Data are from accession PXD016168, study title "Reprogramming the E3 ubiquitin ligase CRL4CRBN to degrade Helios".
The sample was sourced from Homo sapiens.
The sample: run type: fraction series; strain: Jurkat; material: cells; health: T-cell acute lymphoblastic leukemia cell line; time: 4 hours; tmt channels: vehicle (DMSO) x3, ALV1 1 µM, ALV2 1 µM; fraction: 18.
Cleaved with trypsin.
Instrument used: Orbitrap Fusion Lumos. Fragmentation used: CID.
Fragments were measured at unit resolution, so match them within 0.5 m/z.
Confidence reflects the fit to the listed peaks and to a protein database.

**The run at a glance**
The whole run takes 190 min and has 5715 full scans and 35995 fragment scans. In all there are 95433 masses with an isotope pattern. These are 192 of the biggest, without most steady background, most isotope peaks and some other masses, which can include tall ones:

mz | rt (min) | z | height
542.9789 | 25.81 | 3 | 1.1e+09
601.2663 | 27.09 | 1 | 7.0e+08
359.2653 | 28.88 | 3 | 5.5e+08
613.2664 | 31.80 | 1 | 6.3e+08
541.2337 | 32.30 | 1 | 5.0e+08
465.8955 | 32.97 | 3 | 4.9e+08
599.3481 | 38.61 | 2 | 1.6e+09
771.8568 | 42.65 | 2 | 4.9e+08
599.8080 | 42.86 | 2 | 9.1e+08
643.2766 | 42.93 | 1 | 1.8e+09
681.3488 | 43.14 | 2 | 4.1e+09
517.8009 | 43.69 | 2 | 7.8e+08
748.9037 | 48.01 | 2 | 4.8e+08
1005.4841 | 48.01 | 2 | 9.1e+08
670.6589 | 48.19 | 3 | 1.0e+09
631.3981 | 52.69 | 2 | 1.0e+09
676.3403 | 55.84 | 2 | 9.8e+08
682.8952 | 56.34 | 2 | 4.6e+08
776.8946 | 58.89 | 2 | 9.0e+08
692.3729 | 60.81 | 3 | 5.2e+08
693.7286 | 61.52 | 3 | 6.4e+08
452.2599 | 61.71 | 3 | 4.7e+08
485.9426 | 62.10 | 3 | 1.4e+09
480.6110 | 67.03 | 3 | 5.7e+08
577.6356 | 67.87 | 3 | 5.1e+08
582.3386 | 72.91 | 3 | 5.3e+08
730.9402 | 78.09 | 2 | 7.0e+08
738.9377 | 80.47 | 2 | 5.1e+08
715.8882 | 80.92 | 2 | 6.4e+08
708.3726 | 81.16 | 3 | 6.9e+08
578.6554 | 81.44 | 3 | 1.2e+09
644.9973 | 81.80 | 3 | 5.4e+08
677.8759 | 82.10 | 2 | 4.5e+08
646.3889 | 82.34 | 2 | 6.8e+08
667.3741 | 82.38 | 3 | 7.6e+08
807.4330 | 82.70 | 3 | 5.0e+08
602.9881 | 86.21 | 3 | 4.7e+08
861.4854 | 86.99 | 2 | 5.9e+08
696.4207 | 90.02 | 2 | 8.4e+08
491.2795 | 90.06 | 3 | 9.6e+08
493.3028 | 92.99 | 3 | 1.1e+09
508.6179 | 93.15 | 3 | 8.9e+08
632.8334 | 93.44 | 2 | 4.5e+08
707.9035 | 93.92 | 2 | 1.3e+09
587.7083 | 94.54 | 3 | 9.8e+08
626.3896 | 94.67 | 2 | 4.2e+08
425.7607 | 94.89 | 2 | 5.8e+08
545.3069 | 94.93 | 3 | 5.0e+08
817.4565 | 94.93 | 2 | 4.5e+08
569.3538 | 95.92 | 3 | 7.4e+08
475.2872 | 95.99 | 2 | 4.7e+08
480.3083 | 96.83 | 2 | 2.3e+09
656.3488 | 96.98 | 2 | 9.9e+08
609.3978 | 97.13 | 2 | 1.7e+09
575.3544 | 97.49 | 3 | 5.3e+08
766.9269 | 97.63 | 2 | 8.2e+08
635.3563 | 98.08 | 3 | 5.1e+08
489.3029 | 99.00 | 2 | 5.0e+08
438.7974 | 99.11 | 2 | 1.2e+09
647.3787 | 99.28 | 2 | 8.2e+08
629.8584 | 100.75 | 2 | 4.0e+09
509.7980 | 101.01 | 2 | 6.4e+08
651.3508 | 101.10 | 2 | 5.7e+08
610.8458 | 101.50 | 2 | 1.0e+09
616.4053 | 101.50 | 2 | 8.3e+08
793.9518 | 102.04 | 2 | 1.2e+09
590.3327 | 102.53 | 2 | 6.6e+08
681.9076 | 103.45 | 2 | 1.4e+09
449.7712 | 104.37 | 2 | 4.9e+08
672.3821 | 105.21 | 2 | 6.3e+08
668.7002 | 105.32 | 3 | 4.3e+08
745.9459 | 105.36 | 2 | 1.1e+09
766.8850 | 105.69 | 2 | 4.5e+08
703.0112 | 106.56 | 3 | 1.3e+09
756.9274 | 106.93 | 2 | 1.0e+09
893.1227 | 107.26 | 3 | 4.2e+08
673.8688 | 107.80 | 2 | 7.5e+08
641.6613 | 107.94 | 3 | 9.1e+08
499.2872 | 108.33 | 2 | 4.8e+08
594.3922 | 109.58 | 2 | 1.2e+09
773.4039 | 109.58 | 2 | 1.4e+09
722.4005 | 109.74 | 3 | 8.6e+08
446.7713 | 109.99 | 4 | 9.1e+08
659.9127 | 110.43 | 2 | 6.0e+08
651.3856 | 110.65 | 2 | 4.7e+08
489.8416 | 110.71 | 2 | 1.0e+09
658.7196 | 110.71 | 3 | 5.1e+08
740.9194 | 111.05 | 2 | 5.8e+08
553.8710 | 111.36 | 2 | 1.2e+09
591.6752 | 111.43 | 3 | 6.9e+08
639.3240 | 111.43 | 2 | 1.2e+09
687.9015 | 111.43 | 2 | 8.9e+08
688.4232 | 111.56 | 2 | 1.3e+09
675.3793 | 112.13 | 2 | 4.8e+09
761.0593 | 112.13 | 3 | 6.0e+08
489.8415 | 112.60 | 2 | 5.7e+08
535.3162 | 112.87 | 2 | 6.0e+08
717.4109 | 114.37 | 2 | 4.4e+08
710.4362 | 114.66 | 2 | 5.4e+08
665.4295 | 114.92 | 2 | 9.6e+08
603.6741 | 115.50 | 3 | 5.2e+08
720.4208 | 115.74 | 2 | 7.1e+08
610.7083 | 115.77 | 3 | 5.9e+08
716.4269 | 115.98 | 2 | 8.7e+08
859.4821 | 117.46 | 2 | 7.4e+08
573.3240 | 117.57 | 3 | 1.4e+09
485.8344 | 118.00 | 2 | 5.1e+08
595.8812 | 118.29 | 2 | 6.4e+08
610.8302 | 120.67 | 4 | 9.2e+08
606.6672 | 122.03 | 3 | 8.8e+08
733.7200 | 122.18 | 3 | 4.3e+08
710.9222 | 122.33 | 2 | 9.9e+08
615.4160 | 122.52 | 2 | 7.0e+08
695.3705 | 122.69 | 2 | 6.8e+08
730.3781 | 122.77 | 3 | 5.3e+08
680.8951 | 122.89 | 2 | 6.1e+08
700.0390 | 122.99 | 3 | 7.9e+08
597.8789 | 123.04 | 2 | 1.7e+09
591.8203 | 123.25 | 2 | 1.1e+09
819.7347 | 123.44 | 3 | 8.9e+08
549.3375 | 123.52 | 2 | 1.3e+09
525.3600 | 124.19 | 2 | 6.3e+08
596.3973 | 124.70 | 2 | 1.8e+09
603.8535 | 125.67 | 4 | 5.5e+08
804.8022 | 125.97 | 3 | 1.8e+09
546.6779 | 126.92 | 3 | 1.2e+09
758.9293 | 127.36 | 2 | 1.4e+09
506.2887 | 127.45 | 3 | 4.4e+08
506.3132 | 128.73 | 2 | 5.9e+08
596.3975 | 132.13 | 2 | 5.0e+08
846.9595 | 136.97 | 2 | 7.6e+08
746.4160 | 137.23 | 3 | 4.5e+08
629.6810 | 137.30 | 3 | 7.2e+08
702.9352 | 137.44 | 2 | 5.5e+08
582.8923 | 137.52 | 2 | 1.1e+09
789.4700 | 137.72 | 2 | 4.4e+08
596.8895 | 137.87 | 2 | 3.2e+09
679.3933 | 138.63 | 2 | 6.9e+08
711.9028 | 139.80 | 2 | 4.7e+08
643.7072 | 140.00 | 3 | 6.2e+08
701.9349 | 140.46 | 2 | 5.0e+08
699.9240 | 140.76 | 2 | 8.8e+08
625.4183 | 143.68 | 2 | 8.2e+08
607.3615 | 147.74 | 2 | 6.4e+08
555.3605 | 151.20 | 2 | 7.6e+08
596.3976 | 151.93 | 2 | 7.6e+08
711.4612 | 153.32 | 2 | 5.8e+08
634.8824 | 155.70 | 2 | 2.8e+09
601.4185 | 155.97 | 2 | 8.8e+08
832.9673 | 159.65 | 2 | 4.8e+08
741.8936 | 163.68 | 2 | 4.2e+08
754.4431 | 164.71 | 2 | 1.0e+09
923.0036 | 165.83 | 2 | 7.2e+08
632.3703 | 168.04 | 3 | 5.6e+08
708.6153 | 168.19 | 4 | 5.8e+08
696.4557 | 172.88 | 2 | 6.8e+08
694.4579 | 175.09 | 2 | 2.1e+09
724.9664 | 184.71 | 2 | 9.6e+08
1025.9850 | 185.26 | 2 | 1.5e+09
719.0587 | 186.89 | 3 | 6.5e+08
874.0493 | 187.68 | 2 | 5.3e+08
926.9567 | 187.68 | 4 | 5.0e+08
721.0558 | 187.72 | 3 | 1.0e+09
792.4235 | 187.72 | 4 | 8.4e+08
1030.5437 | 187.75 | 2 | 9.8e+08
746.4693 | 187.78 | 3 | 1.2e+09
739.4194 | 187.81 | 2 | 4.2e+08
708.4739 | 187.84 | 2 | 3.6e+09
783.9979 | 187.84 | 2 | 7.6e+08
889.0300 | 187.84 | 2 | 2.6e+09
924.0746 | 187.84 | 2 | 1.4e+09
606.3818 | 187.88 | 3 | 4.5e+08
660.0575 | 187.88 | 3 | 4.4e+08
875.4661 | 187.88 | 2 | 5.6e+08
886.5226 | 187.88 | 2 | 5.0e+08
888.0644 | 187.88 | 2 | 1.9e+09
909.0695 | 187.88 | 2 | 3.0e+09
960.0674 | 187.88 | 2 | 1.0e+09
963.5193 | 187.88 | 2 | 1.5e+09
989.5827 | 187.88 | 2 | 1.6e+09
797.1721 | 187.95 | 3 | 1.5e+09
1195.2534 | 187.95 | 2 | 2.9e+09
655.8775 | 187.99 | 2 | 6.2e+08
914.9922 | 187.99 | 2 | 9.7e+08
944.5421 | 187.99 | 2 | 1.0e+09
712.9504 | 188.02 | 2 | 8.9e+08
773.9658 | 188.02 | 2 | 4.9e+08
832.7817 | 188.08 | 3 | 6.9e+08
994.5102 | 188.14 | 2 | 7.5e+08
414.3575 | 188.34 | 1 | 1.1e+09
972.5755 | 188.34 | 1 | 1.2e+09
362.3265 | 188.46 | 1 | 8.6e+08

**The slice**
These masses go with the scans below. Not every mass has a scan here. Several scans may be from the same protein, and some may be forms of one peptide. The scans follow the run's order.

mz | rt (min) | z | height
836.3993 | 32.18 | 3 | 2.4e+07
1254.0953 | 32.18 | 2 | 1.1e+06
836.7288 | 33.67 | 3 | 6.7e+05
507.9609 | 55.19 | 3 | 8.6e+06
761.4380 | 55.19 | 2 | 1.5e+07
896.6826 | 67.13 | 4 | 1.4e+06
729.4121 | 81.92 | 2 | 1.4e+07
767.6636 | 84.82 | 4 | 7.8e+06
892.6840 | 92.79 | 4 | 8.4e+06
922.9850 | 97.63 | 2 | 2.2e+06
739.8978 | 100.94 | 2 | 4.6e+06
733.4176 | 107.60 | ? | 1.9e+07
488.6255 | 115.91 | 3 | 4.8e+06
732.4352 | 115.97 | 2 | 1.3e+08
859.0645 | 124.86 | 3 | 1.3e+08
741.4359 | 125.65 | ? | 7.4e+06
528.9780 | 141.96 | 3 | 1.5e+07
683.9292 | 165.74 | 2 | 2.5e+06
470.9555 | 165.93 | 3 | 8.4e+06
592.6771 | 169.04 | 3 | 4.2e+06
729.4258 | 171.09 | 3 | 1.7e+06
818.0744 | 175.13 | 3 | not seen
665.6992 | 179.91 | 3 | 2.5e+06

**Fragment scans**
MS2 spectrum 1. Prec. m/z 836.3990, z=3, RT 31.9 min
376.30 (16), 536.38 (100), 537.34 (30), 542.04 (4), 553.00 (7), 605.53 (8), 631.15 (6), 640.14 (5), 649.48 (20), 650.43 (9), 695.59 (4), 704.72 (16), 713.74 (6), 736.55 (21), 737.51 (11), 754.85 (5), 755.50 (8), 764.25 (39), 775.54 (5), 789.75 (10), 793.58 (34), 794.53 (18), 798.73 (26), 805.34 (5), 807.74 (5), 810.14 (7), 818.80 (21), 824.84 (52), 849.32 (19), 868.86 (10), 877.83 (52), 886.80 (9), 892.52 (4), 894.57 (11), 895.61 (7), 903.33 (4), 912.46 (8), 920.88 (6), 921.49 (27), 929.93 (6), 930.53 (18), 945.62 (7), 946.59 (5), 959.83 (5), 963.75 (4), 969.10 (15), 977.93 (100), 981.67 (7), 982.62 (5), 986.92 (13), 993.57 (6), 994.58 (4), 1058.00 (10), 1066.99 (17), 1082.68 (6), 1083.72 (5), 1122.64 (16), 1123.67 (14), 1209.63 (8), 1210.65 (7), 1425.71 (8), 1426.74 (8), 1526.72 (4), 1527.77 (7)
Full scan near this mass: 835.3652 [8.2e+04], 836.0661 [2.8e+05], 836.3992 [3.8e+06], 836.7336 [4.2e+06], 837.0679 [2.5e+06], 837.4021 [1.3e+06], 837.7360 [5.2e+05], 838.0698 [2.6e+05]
Assignment: [TMT6plex]-TGTDSNSTESSETSTGSLC[Carbamidomethyl]K[TMT6plex] (0.99)
Ions assigned: 376.30 is y1 | 536.38 is y2 | 537.34 is y2 iso1 | 542.04 is y8++ | 605.53 is b10++ | 649.48 is y3 | 650.43 is y3 iso1 | 736.55 is y4 | 737.51 is y4 iso1 | 764.25 is b13++ | 775.54 is y5-H2O | 793.58 is y5 | 794.53 is y5 iso1 | 805.34 is b6 | 877.83 is b16-H2O++ | 886.80 is b16++ | 892.52 is b7 | 894.57 is y6 | 895.61 is y6 iso1 | 929.93 is b17++ | 981.67 is y7 | 986.92 is b18++ | 993.57 is b8 | 994.58 is b8 iso1 | 1082.68 is y8 | 1083.72 is y8 iso1 | 1122.64 is b9 | 1123.67 is b9 iso1 | 1209.63 is b10 | 1210.65 is b10 iso1 | 1425.71 is b12 | 1426.74 is b12 iso1 | 1526.72 is b13

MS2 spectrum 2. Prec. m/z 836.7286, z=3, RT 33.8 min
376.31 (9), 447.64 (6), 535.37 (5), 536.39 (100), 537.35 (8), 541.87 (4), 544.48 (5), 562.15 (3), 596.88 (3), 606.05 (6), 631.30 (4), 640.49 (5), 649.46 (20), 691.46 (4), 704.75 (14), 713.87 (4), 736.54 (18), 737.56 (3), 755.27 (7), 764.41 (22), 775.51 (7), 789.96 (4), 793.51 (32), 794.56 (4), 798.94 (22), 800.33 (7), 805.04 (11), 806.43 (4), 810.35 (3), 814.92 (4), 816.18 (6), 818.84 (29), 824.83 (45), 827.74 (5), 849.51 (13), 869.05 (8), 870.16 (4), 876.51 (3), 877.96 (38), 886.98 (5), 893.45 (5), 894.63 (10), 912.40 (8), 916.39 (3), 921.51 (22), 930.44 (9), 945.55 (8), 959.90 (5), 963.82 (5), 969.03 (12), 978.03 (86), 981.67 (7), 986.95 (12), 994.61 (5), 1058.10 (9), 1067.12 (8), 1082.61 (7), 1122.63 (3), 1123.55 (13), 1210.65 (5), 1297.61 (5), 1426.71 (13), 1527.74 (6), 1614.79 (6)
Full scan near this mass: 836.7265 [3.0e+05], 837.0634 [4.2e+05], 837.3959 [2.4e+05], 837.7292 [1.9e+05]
Compared with scan 1, this peptide measures about 0.99 Da heavier. The peaks in common include scan 1's y2, y3, y4, y5, y6, y7, y8 and y8++.
Assignment: [TMT6plex]-TGTDSN[Deamidated]STESSETSTGSLC[Carbamidomethyl]K[TMT6plex] (0.95)
Ions assigned: 376.31 is y1 | 536.39 is y2 | 537.35 is y2 iso1 | 541.87 is y8++ | 596.88 is b10-H2O++ | 606.05 is b10++ | 640.49 is b11-H2O++ | 649.46 is y3 | 691.46 is b5 | 704.75 is b12-H2O++ | 713.87 is b12++ | 736.54 is y4 | 737.56 is y4 iso1 | 764.41 is b13++ | 775.51 is y5-H2O | 793.51 is y5 | 794.56 is y5 iso1 | 798.94 is b14-H2O++ | 806.43 is b6 | 849.51 is b15-H2O++ | 877.96 is b16-H2O++ | 886.98 is b16++ | 893.45 is b7 | 894.63 is y6 | 921.51 is b17-H2O++ | 930.44 is b17++ | 978.03 is b18-H2O++ | 981.67 is y7 | 986.95 is b18++ | 994.61 is b8 | 1058.10 is b19-H2O++ | 1067.12 is b19++ | 1082.61 is y8 | 1123.55 is b9 | 1210.65 is b10 | 1297.61 is b11 | 1426.71 is b12 | 1527.74 is b13 | 1614.79 is b14

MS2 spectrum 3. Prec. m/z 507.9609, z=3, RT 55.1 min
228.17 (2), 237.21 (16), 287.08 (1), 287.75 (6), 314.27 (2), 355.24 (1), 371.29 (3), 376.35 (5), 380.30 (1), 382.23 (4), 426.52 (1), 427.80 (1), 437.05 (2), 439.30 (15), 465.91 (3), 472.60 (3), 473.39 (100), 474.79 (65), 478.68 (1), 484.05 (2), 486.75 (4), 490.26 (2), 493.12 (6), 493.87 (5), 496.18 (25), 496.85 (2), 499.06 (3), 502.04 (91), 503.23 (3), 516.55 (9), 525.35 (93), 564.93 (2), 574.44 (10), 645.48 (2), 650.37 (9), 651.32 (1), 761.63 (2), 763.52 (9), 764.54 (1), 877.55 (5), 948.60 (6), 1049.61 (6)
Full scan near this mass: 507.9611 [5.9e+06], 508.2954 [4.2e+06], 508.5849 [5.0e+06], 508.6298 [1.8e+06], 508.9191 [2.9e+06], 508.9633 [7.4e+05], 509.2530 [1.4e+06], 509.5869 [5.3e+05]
Assignment: [TMT6plex]-QYEINATPK[TMT6plex] (0.99)
Ions assigned: 237.21 is y2++ | 287.75 is y3++ | 314.27 is y4-H2O++ | 371.29 is y5-H2O++ | 376.35 is y1 | 382.23 is b4++ | 439.30 is b5++ | 465.91 is b6-H2O++ | 473.39 is y2 | 474.79 is b6++ | 516.55 is b7-H2O++ | 525.35 is b7++ | 574.44 is y3 | 645.48 is y4 | 650.37 is b3 | 651.32 is b3 iso1 | 763.52 is b4 | 764.54 is b4 iso1 | 877.55 is b5 | 948.60 is b6 | 1049.61 is b7

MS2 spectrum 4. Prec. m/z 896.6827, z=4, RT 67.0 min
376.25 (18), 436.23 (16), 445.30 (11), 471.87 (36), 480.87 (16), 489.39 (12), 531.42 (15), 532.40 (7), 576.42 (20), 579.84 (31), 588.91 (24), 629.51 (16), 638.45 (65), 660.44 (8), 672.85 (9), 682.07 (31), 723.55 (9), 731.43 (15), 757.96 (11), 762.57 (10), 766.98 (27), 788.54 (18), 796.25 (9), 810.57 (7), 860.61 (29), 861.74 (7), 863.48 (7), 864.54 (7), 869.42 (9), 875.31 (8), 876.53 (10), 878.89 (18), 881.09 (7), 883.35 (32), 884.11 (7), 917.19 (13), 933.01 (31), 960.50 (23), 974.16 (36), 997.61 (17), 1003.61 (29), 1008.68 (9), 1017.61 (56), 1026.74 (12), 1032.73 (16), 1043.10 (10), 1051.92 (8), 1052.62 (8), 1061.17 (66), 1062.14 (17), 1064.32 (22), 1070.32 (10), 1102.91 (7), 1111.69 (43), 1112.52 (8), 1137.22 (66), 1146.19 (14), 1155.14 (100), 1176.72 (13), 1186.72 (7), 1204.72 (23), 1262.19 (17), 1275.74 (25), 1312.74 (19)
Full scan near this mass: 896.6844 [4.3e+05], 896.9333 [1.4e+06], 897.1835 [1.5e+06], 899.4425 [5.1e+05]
Assignment: [TMT6plex]-STNQQTATDVSTSSNIEESVNHM[Oxidation]DGESLK[TMT6plex] (0.99)
Ions assigned: 376.25 is y1 | 489.39 is y2 | 576.42 is y3 | 638.45 is y9++ or b10++ | 660.44 is b4 | 682.07 is b11++ | 731.43 is y11++ | 762.57 is y5 | 788.54 is b5 | 810.57 is b14-H2O++ | 860.61 is y13++ or y6-NH3 | 876.53 is b15++ | 917.19 is y14++ | 933.01 is b16++ or y24+++ | 960.50 is b7 | 974.16 is y15++ | 997.61 is b17++ | 1008.68 is y16-H2O++ | 1017.61 is y16++ | 1051.92 is y17-H2O++ | 1061.17 is y17++ | 1111.69 is y18++ | 1146.19 is b20-H2O++ or y19-H2O++ | 1155.14 is y19++ or b20++ | 1176.72 is b9 | 1204.72 is y20++ | 1262.19 is y21++ | 1275.74 is y9 or b10 | 1312.74 is y22++

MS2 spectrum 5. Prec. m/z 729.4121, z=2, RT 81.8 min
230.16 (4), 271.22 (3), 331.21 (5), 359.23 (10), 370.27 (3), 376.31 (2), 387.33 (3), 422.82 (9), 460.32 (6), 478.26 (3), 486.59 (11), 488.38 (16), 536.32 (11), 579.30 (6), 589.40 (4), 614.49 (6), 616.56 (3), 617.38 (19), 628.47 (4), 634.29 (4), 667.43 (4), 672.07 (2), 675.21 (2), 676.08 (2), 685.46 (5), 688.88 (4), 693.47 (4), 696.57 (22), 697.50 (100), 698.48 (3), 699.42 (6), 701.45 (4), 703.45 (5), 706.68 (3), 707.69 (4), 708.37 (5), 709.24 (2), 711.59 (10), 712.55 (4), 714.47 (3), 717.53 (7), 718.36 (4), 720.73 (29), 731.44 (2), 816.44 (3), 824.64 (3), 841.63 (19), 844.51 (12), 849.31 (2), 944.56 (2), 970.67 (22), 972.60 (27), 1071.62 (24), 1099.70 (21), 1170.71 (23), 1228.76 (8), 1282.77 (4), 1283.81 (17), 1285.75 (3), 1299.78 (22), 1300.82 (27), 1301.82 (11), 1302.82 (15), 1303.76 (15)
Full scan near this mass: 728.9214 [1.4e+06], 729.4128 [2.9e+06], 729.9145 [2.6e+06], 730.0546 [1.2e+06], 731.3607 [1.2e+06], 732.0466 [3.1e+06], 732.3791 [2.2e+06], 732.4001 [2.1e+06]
Assignment: [TMT6plex]-EEENLQVVLR (0.99)
Ions assigned: 271.22 is y2-NH3 | 331.21 is a1 | 359.23 is b1 | 370.27 is y3-NH3 | 387.33 is y3 | 460.32 is a2 | 488.38 is b2 | 589.40 is a3 | 614.49 is y5 | 617.38 is b3 | 703.45 is a4 | 714.47 is b4-NH3 | 720.73 is parent-H2O++ | 731.44 is b4 | 824.64 is y7-NH3 | 841.63 is y7 | 844.51 is b5 | 944.56 is a6 | 970.67 is y8 | 972.60 is b6 | 1071.62 is b7 | 1099.70 is y9 | 1170.71 is b8 | 1283.81 is b9

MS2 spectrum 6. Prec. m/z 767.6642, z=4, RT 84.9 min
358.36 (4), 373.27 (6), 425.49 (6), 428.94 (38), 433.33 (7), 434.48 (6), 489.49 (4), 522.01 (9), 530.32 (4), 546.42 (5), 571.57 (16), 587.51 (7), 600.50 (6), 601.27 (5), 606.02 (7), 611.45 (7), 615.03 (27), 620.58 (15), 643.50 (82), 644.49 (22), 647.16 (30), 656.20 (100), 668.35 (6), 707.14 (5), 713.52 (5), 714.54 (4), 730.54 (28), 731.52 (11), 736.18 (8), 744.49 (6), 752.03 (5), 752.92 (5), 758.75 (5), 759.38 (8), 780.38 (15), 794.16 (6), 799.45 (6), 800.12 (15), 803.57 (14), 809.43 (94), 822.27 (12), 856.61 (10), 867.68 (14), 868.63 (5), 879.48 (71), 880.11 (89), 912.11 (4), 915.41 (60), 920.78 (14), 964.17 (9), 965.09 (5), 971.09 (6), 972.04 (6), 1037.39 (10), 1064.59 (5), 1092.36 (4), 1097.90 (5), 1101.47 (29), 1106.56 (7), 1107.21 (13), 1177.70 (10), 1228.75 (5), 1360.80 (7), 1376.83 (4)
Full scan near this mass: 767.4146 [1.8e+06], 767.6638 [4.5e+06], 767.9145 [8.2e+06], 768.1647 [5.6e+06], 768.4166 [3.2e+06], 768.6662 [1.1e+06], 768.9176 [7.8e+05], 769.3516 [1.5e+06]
Assignment: [TMT6plex]-K[TMT6plex]PGDGEVSPSTEDAPFQHSPLGK[TMT6plex] (0.99)
Ions assigned: 358.36 is y1-H2O | 428.94 is b4++ | 433.33 is y2 | 522.01 is b6++ | 546.42 is y3 | 571.57 is b7++ | 587.51 is b1 | 615.03 is b8++ | 620.58 is y9++ | 643.50 is y4 | 644.49 is y4 iso1 | 656.20 is y10++ | 707.14 is b10++ | 730.54 is y5 | 731.52 is y5 iso1 | 780.38 is b18+++ | 809.43 is b19+++ | 822.27 is b12++ | 856.61 is b4 | 867.68 is y6 | 868.63 is y6 iso1 | 879.48 is b13++ or b21+++ | 915.41 is b14++ | 920.78 is y15++ | 964.17 is y16++ | 1037.39 is b16++ | 1101.47 is b17++ | 1106.56 is y19++ | 1228.75 is b8

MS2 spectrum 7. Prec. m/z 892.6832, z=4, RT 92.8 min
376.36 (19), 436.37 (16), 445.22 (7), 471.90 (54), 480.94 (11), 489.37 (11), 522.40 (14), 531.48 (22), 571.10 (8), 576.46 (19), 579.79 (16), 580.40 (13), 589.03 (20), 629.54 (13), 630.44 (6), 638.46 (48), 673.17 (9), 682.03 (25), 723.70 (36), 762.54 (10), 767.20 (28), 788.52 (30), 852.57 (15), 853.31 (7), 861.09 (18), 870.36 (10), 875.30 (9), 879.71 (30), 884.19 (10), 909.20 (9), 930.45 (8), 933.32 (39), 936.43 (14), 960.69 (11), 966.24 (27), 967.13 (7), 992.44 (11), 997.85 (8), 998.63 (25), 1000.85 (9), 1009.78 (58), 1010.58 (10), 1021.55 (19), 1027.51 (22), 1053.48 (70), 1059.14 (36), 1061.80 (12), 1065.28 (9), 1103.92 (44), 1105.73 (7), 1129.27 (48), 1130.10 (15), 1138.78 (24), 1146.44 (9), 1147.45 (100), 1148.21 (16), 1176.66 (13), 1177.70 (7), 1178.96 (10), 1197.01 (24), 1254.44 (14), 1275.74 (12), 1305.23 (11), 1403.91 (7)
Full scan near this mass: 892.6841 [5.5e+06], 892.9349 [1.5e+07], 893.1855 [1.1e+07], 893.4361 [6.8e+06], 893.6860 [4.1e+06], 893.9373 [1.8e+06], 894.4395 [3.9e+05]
Relative to scan 4, this peptide measures about 16.00 Da lighter. The peaks in common include that scan's b5, b7, b9, b17++, y1, y2, y3 and y5. Moved by the same mass, divided by the ion's charge: that scan's y11++ to 723.70, y14++ to 909.20, y15++ to 966.24, y16++ to 1009.78, y17++ to 1053.48.
Assignment: [TMT6plex]-STNQQTATDVSTSSNIEESVNHMDGESLK[TMT6plex] (0.99)
Ions assigned: 376.36 is y1 | 445.22 is b6++ | 489.37 is y2 | 576.46 is y3 | 638.46 is b10++ or y15-H2O+++ | 723.70 is y11++ | 762.54 is y5 | 788.52 is b5 | 852.57 is y13++ | 870.36 is y22+++ | 909.20 is y14++ | 933.32 is b16++ | 960.69 is b7 | 966.24 is y15++ | 997.85 is b17++ | 1009.78 is y16++ | 1053.48 is y17++ | 1103.92 is y18++ | 1105.73 is b19++ | 1147.45 is y19++ | 1176.66 is b9 | 1177.70 is b9 iso1 | 1197.01 is y20++ | 1254.44 is y21++ | 1275.74 is b10 | 1403.91 is b24++

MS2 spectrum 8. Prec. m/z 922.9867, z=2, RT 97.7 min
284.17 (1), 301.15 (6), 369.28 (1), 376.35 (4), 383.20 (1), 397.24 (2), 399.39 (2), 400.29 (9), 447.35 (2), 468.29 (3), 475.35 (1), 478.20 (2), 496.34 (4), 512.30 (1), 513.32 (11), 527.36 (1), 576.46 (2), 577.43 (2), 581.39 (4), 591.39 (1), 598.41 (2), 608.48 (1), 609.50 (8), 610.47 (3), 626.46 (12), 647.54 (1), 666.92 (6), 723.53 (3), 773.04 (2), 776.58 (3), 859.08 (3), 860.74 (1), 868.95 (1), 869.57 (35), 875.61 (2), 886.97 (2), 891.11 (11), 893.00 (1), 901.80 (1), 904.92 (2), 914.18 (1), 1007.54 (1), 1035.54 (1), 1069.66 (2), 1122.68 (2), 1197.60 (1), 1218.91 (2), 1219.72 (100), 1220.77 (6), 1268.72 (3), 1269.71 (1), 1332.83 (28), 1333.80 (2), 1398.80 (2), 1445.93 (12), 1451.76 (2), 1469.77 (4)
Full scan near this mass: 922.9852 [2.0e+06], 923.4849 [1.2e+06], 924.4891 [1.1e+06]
Assignment: NDAVILPSC[Carbamidomethyl]VEAEAK[TMT6plex] (0.99)
Ions assigned: 301.15 is b3 | 376.35 is y1 | 400.29 is b4 | 496.34 is b5-NH3 | 513.32 is b5 | 576.46 is y3 | 598.41 is a6 | 609.50 is b6-NH3 | 626.46 is b6 | 647.54 is y4 | 666.92 is y10++ | 723.53 is b7 | 773.04 is y12++ | 776.58 is y5 | 875.61 is y6 | 1069.66 is b10 | 1122.68 is y8 | 1219.72 is y9 | 1220.77 is y9 iso1 | 1332.83 is y10 | 1333.80 is y10 iso1 | 1398.80 is b13 | 1445.93 is y11 | 1469.77 is b14

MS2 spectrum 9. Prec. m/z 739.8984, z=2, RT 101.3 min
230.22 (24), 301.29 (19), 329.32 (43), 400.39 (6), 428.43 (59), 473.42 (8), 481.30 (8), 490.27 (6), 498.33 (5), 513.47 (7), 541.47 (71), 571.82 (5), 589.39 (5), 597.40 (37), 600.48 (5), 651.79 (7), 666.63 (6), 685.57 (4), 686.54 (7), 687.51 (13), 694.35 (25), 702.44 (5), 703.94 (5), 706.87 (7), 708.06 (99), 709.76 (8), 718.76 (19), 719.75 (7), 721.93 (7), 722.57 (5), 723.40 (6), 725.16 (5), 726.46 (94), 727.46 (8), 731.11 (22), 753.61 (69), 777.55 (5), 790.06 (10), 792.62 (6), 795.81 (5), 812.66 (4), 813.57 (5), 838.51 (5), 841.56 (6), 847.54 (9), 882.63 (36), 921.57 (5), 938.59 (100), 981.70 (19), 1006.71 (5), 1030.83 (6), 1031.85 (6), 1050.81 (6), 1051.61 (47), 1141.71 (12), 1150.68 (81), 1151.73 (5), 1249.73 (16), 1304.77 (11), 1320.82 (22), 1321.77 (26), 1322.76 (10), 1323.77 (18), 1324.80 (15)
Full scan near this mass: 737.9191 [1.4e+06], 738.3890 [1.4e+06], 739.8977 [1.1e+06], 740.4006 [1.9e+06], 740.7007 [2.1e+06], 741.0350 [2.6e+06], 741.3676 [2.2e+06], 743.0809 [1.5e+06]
Assignment: [TMT6plex]-VVLPDEVC[Carbamidomethyl]YR (0.99)
Ions assigned: 301.29 is a1 | 329.32 is b1 | 400.39 is a2 | 428.43 is b2 | 481.30 is y3-NH3 | 498.33 is y3 | 513.47 is a3 | 541.47 is b3 | 597.40 is y4 | 726.46 is y5 | 727.46 is y5 iso1 | 731.11 is parent-H2O++ | 753.61 is b5 | 841.56 is y6 | 882.63 is b6 | 921.57 is y7-NH3 | 938.59 is y7 | 981.70 is b7 | 1051.61 is y8 | 1141.71 is b8 | 1150.68 is y9 | 1151.73 is y9 iso1 | 1304.77 is b9

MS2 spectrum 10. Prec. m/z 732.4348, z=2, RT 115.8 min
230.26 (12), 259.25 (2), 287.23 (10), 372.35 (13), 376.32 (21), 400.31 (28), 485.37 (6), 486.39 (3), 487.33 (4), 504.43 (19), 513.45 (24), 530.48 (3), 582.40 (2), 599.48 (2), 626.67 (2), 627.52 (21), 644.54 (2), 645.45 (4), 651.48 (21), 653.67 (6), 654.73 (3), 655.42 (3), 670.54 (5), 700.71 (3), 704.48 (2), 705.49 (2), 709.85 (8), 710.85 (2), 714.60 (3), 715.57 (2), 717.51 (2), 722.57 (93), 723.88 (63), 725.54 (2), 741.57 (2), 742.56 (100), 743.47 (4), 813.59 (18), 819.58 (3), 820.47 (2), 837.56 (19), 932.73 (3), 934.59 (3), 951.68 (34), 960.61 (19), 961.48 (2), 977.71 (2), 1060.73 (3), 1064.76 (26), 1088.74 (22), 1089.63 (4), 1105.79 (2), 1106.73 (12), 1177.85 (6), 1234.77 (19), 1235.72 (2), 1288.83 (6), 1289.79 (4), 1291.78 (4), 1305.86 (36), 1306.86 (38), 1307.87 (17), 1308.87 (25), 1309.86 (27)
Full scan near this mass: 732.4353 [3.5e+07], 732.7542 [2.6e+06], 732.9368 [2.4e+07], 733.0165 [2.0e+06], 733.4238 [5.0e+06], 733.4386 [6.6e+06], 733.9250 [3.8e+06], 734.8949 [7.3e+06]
Assignment: [TMT6plex]-GLLNDAFQK[TMT6plex] (0.99)
Ions assigned: 259.25 is a1 | 287.23 is b1 | 372.35 is a2 | 376.32 is y1 | 400.31 is b2 | 485.37 is a3 | 487.33 is y2-NH3 | 504.43 is y2 | 513.45 is b3 | 627.52 is b4 | 651.48 is y3 | 705.49 is y4-NH3 | 714.60 is a5 | 722.57 is y4 | 723.88 is parent-H2O++ | 725.54 is b5-NH3 | 742.56 is b5 | 743.47 is b5 iso1 | 813.59 is b6 | 819.58 is y5-H2O | 837.56 is y5 | 932.73 is a7 | 934.59 is y6-NH3 | 951.68 is y6 | 960.61 is b7 | 961.48 is b7 iso1 | 1060.73 is a8 | 1064.76 is y7 | 1088.74 is b8 | 1089.63 is b8 iso1 | 1177.85 is y8

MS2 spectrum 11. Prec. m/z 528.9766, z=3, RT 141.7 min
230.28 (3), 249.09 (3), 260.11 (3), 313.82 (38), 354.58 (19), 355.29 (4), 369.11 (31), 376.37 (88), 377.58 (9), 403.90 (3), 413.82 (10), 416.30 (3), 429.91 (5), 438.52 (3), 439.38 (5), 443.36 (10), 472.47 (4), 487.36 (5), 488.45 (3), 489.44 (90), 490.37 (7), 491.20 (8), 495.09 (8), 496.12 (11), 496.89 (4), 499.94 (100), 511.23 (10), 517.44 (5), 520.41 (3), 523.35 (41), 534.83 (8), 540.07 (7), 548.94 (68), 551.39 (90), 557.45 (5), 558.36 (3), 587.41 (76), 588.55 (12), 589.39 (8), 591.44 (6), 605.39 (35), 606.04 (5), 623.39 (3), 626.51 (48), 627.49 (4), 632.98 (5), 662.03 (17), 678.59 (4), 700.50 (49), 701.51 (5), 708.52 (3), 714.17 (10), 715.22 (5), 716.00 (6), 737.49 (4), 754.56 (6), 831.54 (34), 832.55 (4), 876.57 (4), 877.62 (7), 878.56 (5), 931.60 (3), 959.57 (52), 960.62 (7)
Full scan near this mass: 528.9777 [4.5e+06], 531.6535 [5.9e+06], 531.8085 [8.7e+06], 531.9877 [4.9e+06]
Assignment: [TMT6plex]-LEDIMQHLK[TMT6plex] (0.99)
Ions assigned: 313.82 is y3++ | 376.37 is y1 | 416.30 is b5++ | 443.36 is y5++ | 489.44 is y2 | 490.37 is y2 iso1 | 499.94 is y6++ | 523.35 is parent-H2O+++ | 548.94 is b7++ | 557.45 is y7++ | 587.41 is b3 | 588.55 is b3 iso1 | 605.39 is b8++ | 626.51 is y3 | 627.49 is y3 iso1 | 700.50 is b4 | 701.51 is b4 iso1 | 737.49 is y4-NH3 | 754.56 is y4 | 831.54 is b5 | 832.55 is b5 iso1 | 959.57 is b6 | 960.62 is b6 iso1

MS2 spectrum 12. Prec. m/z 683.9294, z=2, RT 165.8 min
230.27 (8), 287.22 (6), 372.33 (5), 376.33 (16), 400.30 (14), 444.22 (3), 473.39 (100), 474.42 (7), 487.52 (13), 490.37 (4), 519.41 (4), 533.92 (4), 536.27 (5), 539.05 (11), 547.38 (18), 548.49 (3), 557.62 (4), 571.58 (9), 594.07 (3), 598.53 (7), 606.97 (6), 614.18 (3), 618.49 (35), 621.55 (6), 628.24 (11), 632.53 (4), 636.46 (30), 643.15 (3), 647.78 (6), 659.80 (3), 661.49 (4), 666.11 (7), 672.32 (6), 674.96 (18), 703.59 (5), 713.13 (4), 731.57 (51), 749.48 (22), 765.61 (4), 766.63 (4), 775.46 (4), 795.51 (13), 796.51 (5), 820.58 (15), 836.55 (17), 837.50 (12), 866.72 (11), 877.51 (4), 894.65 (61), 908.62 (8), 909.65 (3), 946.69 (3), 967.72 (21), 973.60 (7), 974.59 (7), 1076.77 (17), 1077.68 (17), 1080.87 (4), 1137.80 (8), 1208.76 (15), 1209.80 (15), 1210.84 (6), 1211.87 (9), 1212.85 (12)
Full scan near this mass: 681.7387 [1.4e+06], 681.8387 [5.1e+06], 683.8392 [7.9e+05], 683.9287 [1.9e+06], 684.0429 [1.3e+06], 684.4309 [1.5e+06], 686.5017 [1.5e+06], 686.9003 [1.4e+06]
Assignment: [TMT6plex]-GLFALYPK[TMT6plex] (0.99)
Ions assigned: 287.22 is b1 | 372.33 is a2 | 376.33 is y1 | 400.30 is b2 | 473.39 is y2 | 474.42 is y2 iso1 | 519.41 is a3 | 547.38 is b3 | 548.49 is b3 iso1 | 618.49 is b4 or y3-H2O | 636.46 is y3 | 674.96 is parent-H2O++ | 703.59 is a5 | 731.57 is b5 | 749.48 is y4 | 820.58 is y5 | 894.65 is b6 | 967.72 is y6 | 973.60 is b7-H2O | 1080.87 is y7

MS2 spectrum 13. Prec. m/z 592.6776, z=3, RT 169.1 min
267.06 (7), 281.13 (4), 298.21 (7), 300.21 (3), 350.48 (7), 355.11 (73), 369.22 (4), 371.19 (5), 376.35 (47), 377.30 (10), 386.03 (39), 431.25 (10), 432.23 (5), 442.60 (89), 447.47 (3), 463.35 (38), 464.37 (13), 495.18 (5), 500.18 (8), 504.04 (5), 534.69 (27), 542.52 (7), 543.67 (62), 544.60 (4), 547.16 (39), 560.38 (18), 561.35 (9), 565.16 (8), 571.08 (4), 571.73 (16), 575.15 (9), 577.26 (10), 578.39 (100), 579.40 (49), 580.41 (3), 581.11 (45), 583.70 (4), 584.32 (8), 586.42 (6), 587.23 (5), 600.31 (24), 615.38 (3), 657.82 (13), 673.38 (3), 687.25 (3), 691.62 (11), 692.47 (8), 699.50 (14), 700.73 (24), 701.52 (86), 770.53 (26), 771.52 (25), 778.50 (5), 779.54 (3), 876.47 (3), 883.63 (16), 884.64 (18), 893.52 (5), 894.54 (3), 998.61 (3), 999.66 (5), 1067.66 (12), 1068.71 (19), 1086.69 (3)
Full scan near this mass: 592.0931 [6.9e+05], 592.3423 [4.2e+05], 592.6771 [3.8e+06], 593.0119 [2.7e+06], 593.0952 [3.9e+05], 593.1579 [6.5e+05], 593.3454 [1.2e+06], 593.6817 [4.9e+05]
Assignment: [TMT6plex]-DLQIAIDSLDSK[TMT6plex] (0.99)
Ions assigned: 376.35 is y1 | 377.30 is y1 iso1 | 386.03 is b5++ | 442.60 is b6++ | 447.47 is y6++ | 463.35 is y2 | 464.37 is y2 iso1 | 504.04 is y7++ | 543.67 is b8++ | 560.38 is y3-H2O | 578.39 is y3 | 579.40 is y3 iso1 | 586.42 is b3 | 600.31 is b9++ | 657.82 is b10++ | 673.38 is y4-H2O | 691.62 is y4 | 699.50 is b4 | 770.53 is b5 | 778.50 is y5 | 779.54 is y5 iso1 | 876.47 is y6-NH3 | 883.63 is b6 | 893.52 is y6 | 894.54 is y6 iso1 | 998.61 is b7 | 1067.66 is b8-H2O

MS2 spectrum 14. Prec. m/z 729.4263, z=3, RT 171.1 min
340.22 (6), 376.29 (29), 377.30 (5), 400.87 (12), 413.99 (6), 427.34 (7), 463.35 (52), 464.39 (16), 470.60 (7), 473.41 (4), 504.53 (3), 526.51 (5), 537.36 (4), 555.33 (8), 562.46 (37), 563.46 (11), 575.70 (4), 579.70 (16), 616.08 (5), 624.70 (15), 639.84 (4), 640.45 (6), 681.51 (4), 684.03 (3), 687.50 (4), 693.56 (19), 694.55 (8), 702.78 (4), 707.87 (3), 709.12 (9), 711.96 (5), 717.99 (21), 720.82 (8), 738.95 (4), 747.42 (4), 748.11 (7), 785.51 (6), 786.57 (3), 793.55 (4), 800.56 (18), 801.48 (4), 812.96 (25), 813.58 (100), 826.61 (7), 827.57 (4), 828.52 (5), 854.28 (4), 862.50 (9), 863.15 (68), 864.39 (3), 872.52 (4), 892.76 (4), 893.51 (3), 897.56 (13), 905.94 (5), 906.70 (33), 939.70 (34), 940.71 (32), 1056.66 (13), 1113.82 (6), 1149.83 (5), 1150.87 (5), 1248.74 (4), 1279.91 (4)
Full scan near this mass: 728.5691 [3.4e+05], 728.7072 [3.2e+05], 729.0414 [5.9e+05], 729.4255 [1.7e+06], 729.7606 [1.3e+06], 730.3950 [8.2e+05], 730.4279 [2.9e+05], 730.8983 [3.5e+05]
Assignment: [TMT6plex]-LLNQQLPIESQMVSK[TMT6plex] (0.99)
Ions assigned: 376.29 is y1 | 377.30 is y1 iso1 | 463.35 is y2 | 464.39 is y2 iso1 | 562.46 is y3 | 563.46 is y3 iso1 | 624.70 is y9++ | 693.56 is y4 | 694.55 is y4 iso1 | 812.96 is b12++ | 826.61 is b5 | 827.57 is b5 iso1 | 862.50 is b13++ | 939.70 is b6 | 1149.83 is b8

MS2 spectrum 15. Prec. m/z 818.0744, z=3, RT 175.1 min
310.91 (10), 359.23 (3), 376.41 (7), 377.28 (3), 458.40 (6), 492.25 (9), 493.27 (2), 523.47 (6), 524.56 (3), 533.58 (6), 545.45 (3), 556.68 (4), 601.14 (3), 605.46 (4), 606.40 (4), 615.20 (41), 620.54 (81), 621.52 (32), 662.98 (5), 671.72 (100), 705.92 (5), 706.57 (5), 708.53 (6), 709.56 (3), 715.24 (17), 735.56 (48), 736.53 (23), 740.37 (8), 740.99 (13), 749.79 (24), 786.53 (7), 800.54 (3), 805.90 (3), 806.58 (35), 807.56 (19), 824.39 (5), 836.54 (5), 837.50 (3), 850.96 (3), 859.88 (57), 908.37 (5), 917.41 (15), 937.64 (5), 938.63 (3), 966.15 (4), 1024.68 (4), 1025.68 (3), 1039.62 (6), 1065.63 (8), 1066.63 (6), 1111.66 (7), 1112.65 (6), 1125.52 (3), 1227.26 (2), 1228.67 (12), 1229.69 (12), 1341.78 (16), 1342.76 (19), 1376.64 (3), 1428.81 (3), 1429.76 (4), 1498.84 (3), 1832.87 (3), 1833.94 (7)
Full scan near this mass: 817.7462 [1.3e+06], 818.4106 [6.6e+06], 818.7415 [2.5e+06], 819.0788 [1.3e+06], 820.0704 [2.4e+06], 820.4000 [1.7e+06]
Assignment: [TMT6plex]-EVSYQNDYISSMADPFK[TMT6plex] (0.99)
Ions assigned: 310.91 is y3++ | 359.23 is b1 | 376.41 is y1 | 458.40 is b2 | 523.47 is y2 | 545.45 is b3 | 556.68 is y8++ | 615.20 is b8++ | 620.54 is y3 | 621.52 is y3 iso1 | 671.72 is b9++ | 705.92 is b10-H2O++ | 708.53 is b4 | 709.56 is b4 iso1 | 715.24 is b10++ | 735.56 is y4 | 736.53 is y4 iso1 | 749.79 is b11-H2O++ | 806.58 is y5 | 807.56 is y5 iso1 | 836.54 is b5 | 837.50 is b5 iso1 | 859.88 is b13++ | 917.41 is b14++ | 937.64 is y6 | 938.63 is y6 iso1 | 1024.68 is y7 | 1025.68 is y7 iso1 | 1065.63 is b7 | 1066.63 is b7 iso1 | 1111.66 is y8 | 1112.65 is y8 iso1 | 1228.67 is b8 | 1229.69 is b8 iso1 | 1341.78 is b9 | 1428.81 is b10 | 1498.84 is b11-NH3 | 1832.87 is b14

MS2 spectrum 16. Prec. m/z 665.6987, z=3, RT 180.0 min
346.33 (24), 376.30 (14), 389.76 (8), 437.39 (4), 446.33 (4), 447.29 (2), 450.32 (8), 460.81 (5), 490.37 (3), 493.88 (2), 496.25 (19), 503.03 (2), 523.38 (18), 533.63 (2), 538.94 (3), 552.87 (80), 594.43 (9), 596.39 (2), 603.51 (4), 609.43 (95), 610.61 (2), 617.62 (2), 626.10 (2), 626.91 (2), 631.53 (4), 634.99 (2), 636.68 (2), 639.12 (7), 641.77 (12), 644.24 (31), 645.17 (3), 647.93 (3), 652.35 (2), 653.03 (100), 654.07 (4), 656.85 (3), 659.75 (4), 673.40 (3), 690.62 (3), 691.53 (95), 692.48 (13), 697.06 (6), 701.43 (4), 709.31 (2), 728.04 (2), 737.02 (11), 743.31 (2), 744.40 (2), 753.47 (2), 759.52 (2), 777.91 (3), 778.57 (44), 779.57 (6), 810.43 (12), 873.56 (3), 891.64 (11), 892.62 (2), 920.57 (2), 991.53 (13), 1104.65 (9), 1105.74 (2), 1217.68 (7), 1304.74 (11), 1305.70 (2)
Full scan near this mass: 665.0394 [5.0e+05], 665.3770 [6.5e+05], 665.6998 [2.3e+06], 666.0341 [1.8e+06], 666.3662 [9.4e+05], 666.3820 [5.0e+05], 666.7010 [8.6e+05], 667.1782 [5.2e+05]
Assignment: [TMT6plex]-GC[Carbamidomethyl]ALQ[Deamidated]C[Carbamidomethyl]AILSPAFK[TMT6plex] (0.98)
Ions assigned: 346.33 is y4++ | 376.30 is y1 | 389.76 is y5++ | 446.33 is y6++ | 490.37 is a3 | 493.88 is y7-H2O++ | 496.25 is b7++ | 523.38 is y2 | 552.87 is b8++ | 594.43 is y3 | 609.43 is b9++ | 631.53 is b4 | 644.24 is b10-H2O++ | 653.03 is b10++ | 691.53 is y4 | 692.48 is y4 iso1 | 701.43 is b11++ | 728.04 is b12-H2O++ | 737.02 is b12++ | 778.57 is y5 | 779.57 is y5 iso1 | 810.43 is b13++ | 873.56 is y6-H2O | 891.64 is y6 | 892.62 is y6 iso1 | 991.53 is b7 | 1104.65 is b8 | 1105.74 is b8 iso1 | 1217.68 is b9 | 1304.74 is b10 | 1305.70 is b10 iso1

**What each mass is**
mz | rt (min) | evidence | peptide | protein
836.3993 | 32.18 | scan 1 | [TMT6plex]-TGTDSNSTESSETSTGSLC[Carbamidomethyl]K[TMT6plex] | FNBP4
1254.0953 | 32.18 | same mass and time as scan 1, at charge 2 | [TMT6plex]-TGTDSNSTESSETSTGSLC[Carbamidomethyl]K[TMT6plex] | FNBP4
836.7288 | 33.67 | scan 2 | [TMT6plex]-TGTDSN[Deamidated]STESSETSTGSLC[Carbamidomethyl]K[TMT6plex] | FNBP4
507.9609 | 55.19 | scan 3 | [TMT6plex]-QYEINATPK[TMT6plex] | FNBP4
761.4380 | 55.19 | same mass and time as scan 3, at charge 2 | [TMT6plex]-QYEINATPK[TMT6plex] | FNBP4
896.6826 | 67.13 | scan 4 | [TMT6plex]-STNQQTATDVSTSSNIEESVNHM[Oxidation]DGESLK[TMT6plex] | MORC3
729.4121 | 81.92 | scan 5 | [TMT6plex]-EEENLQVVLR | CNTRL
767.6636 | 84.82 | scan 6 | [TMT6plex]-K[TMT6plex]PGDGEVSPSTEDAPFQHSPLGK[TMT6plex] | MCM3AP
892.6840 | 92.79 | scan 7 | [TMT6plex]-STNQQTATDVSTSSNIEESVNHMDGESLK[TMT6plex] | MORC3
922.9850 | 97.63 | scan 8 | NDAVILPSC[Carbamidomethyl]VEAEAK[TMT6plex] | MORC3
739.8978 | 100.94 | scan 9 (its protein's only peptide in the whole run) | [TMT6plex]-VVLPDEVC[Carbamidomethyl]YR | DENND4B (rests on one peptide)
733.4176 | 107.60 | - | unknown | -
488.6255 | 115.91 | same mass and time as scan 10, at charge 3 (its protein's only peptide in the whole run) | [TMT6plex]-GLLNDAFQK[TMT6plex] | EPHX2 (rests on one peptide)
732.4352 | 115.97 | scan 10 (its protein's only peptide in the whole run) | [TMT6plex]-GLLNDAFQK[TMT6plex] | EPHX2 (rests on one peptide)
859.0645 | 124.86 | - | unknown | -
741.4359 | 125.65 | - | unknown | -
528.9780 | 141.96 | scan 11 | [TMT6plex]-LEDIMQHLK[TMT6plex] | CNTRL
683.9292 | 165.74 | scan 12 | [TMT6plex]-GLFALYPK[TMT6plex] | TAOK2
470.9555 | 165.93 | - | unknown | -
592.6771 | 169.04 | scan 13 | [TMT6plex]-DLQIAIDSLDSK[TMT6plex] | CNTRL
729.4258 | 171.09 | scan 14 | [TMT6plex]-LLNQQLPIESQMVSK[TMT6plex] | SNRNP200
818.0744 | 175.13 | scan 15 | [TMT6plex]-EVSYQNDYISSMADPFK[TMT6plex] | CNTRL
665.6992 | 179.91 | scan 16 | [TMT6plex]-GC[Carbamidomethyl]ALQ[Deamidated]C[Carbamidomethyl]AILSPAFK[TMT6plex] | HSPA4 (or a close relative)

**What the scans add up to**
- Scans 1, 2 and 3: 2 peptides of Formin-binding protein 4 (FNBP4, Q8N3X1). These scans cover residues 591-599 and 655-674 of its 1017 residues.
- Scans 4, 7 and 8: 2 peptides of MORC family CW-type zinc finger protein 3 (MORC3, Q14149). These scans cover residues 663-677 and 863-891 of its 939 residues.
- Scans 5, 11, 13 and 15: 4 peptides of Centriolin (CNTRL, Q7Z7A1). These scans cover residues 535-546, 1122-1138, 1328-1336 and 1680-1689 of its 2325 residues.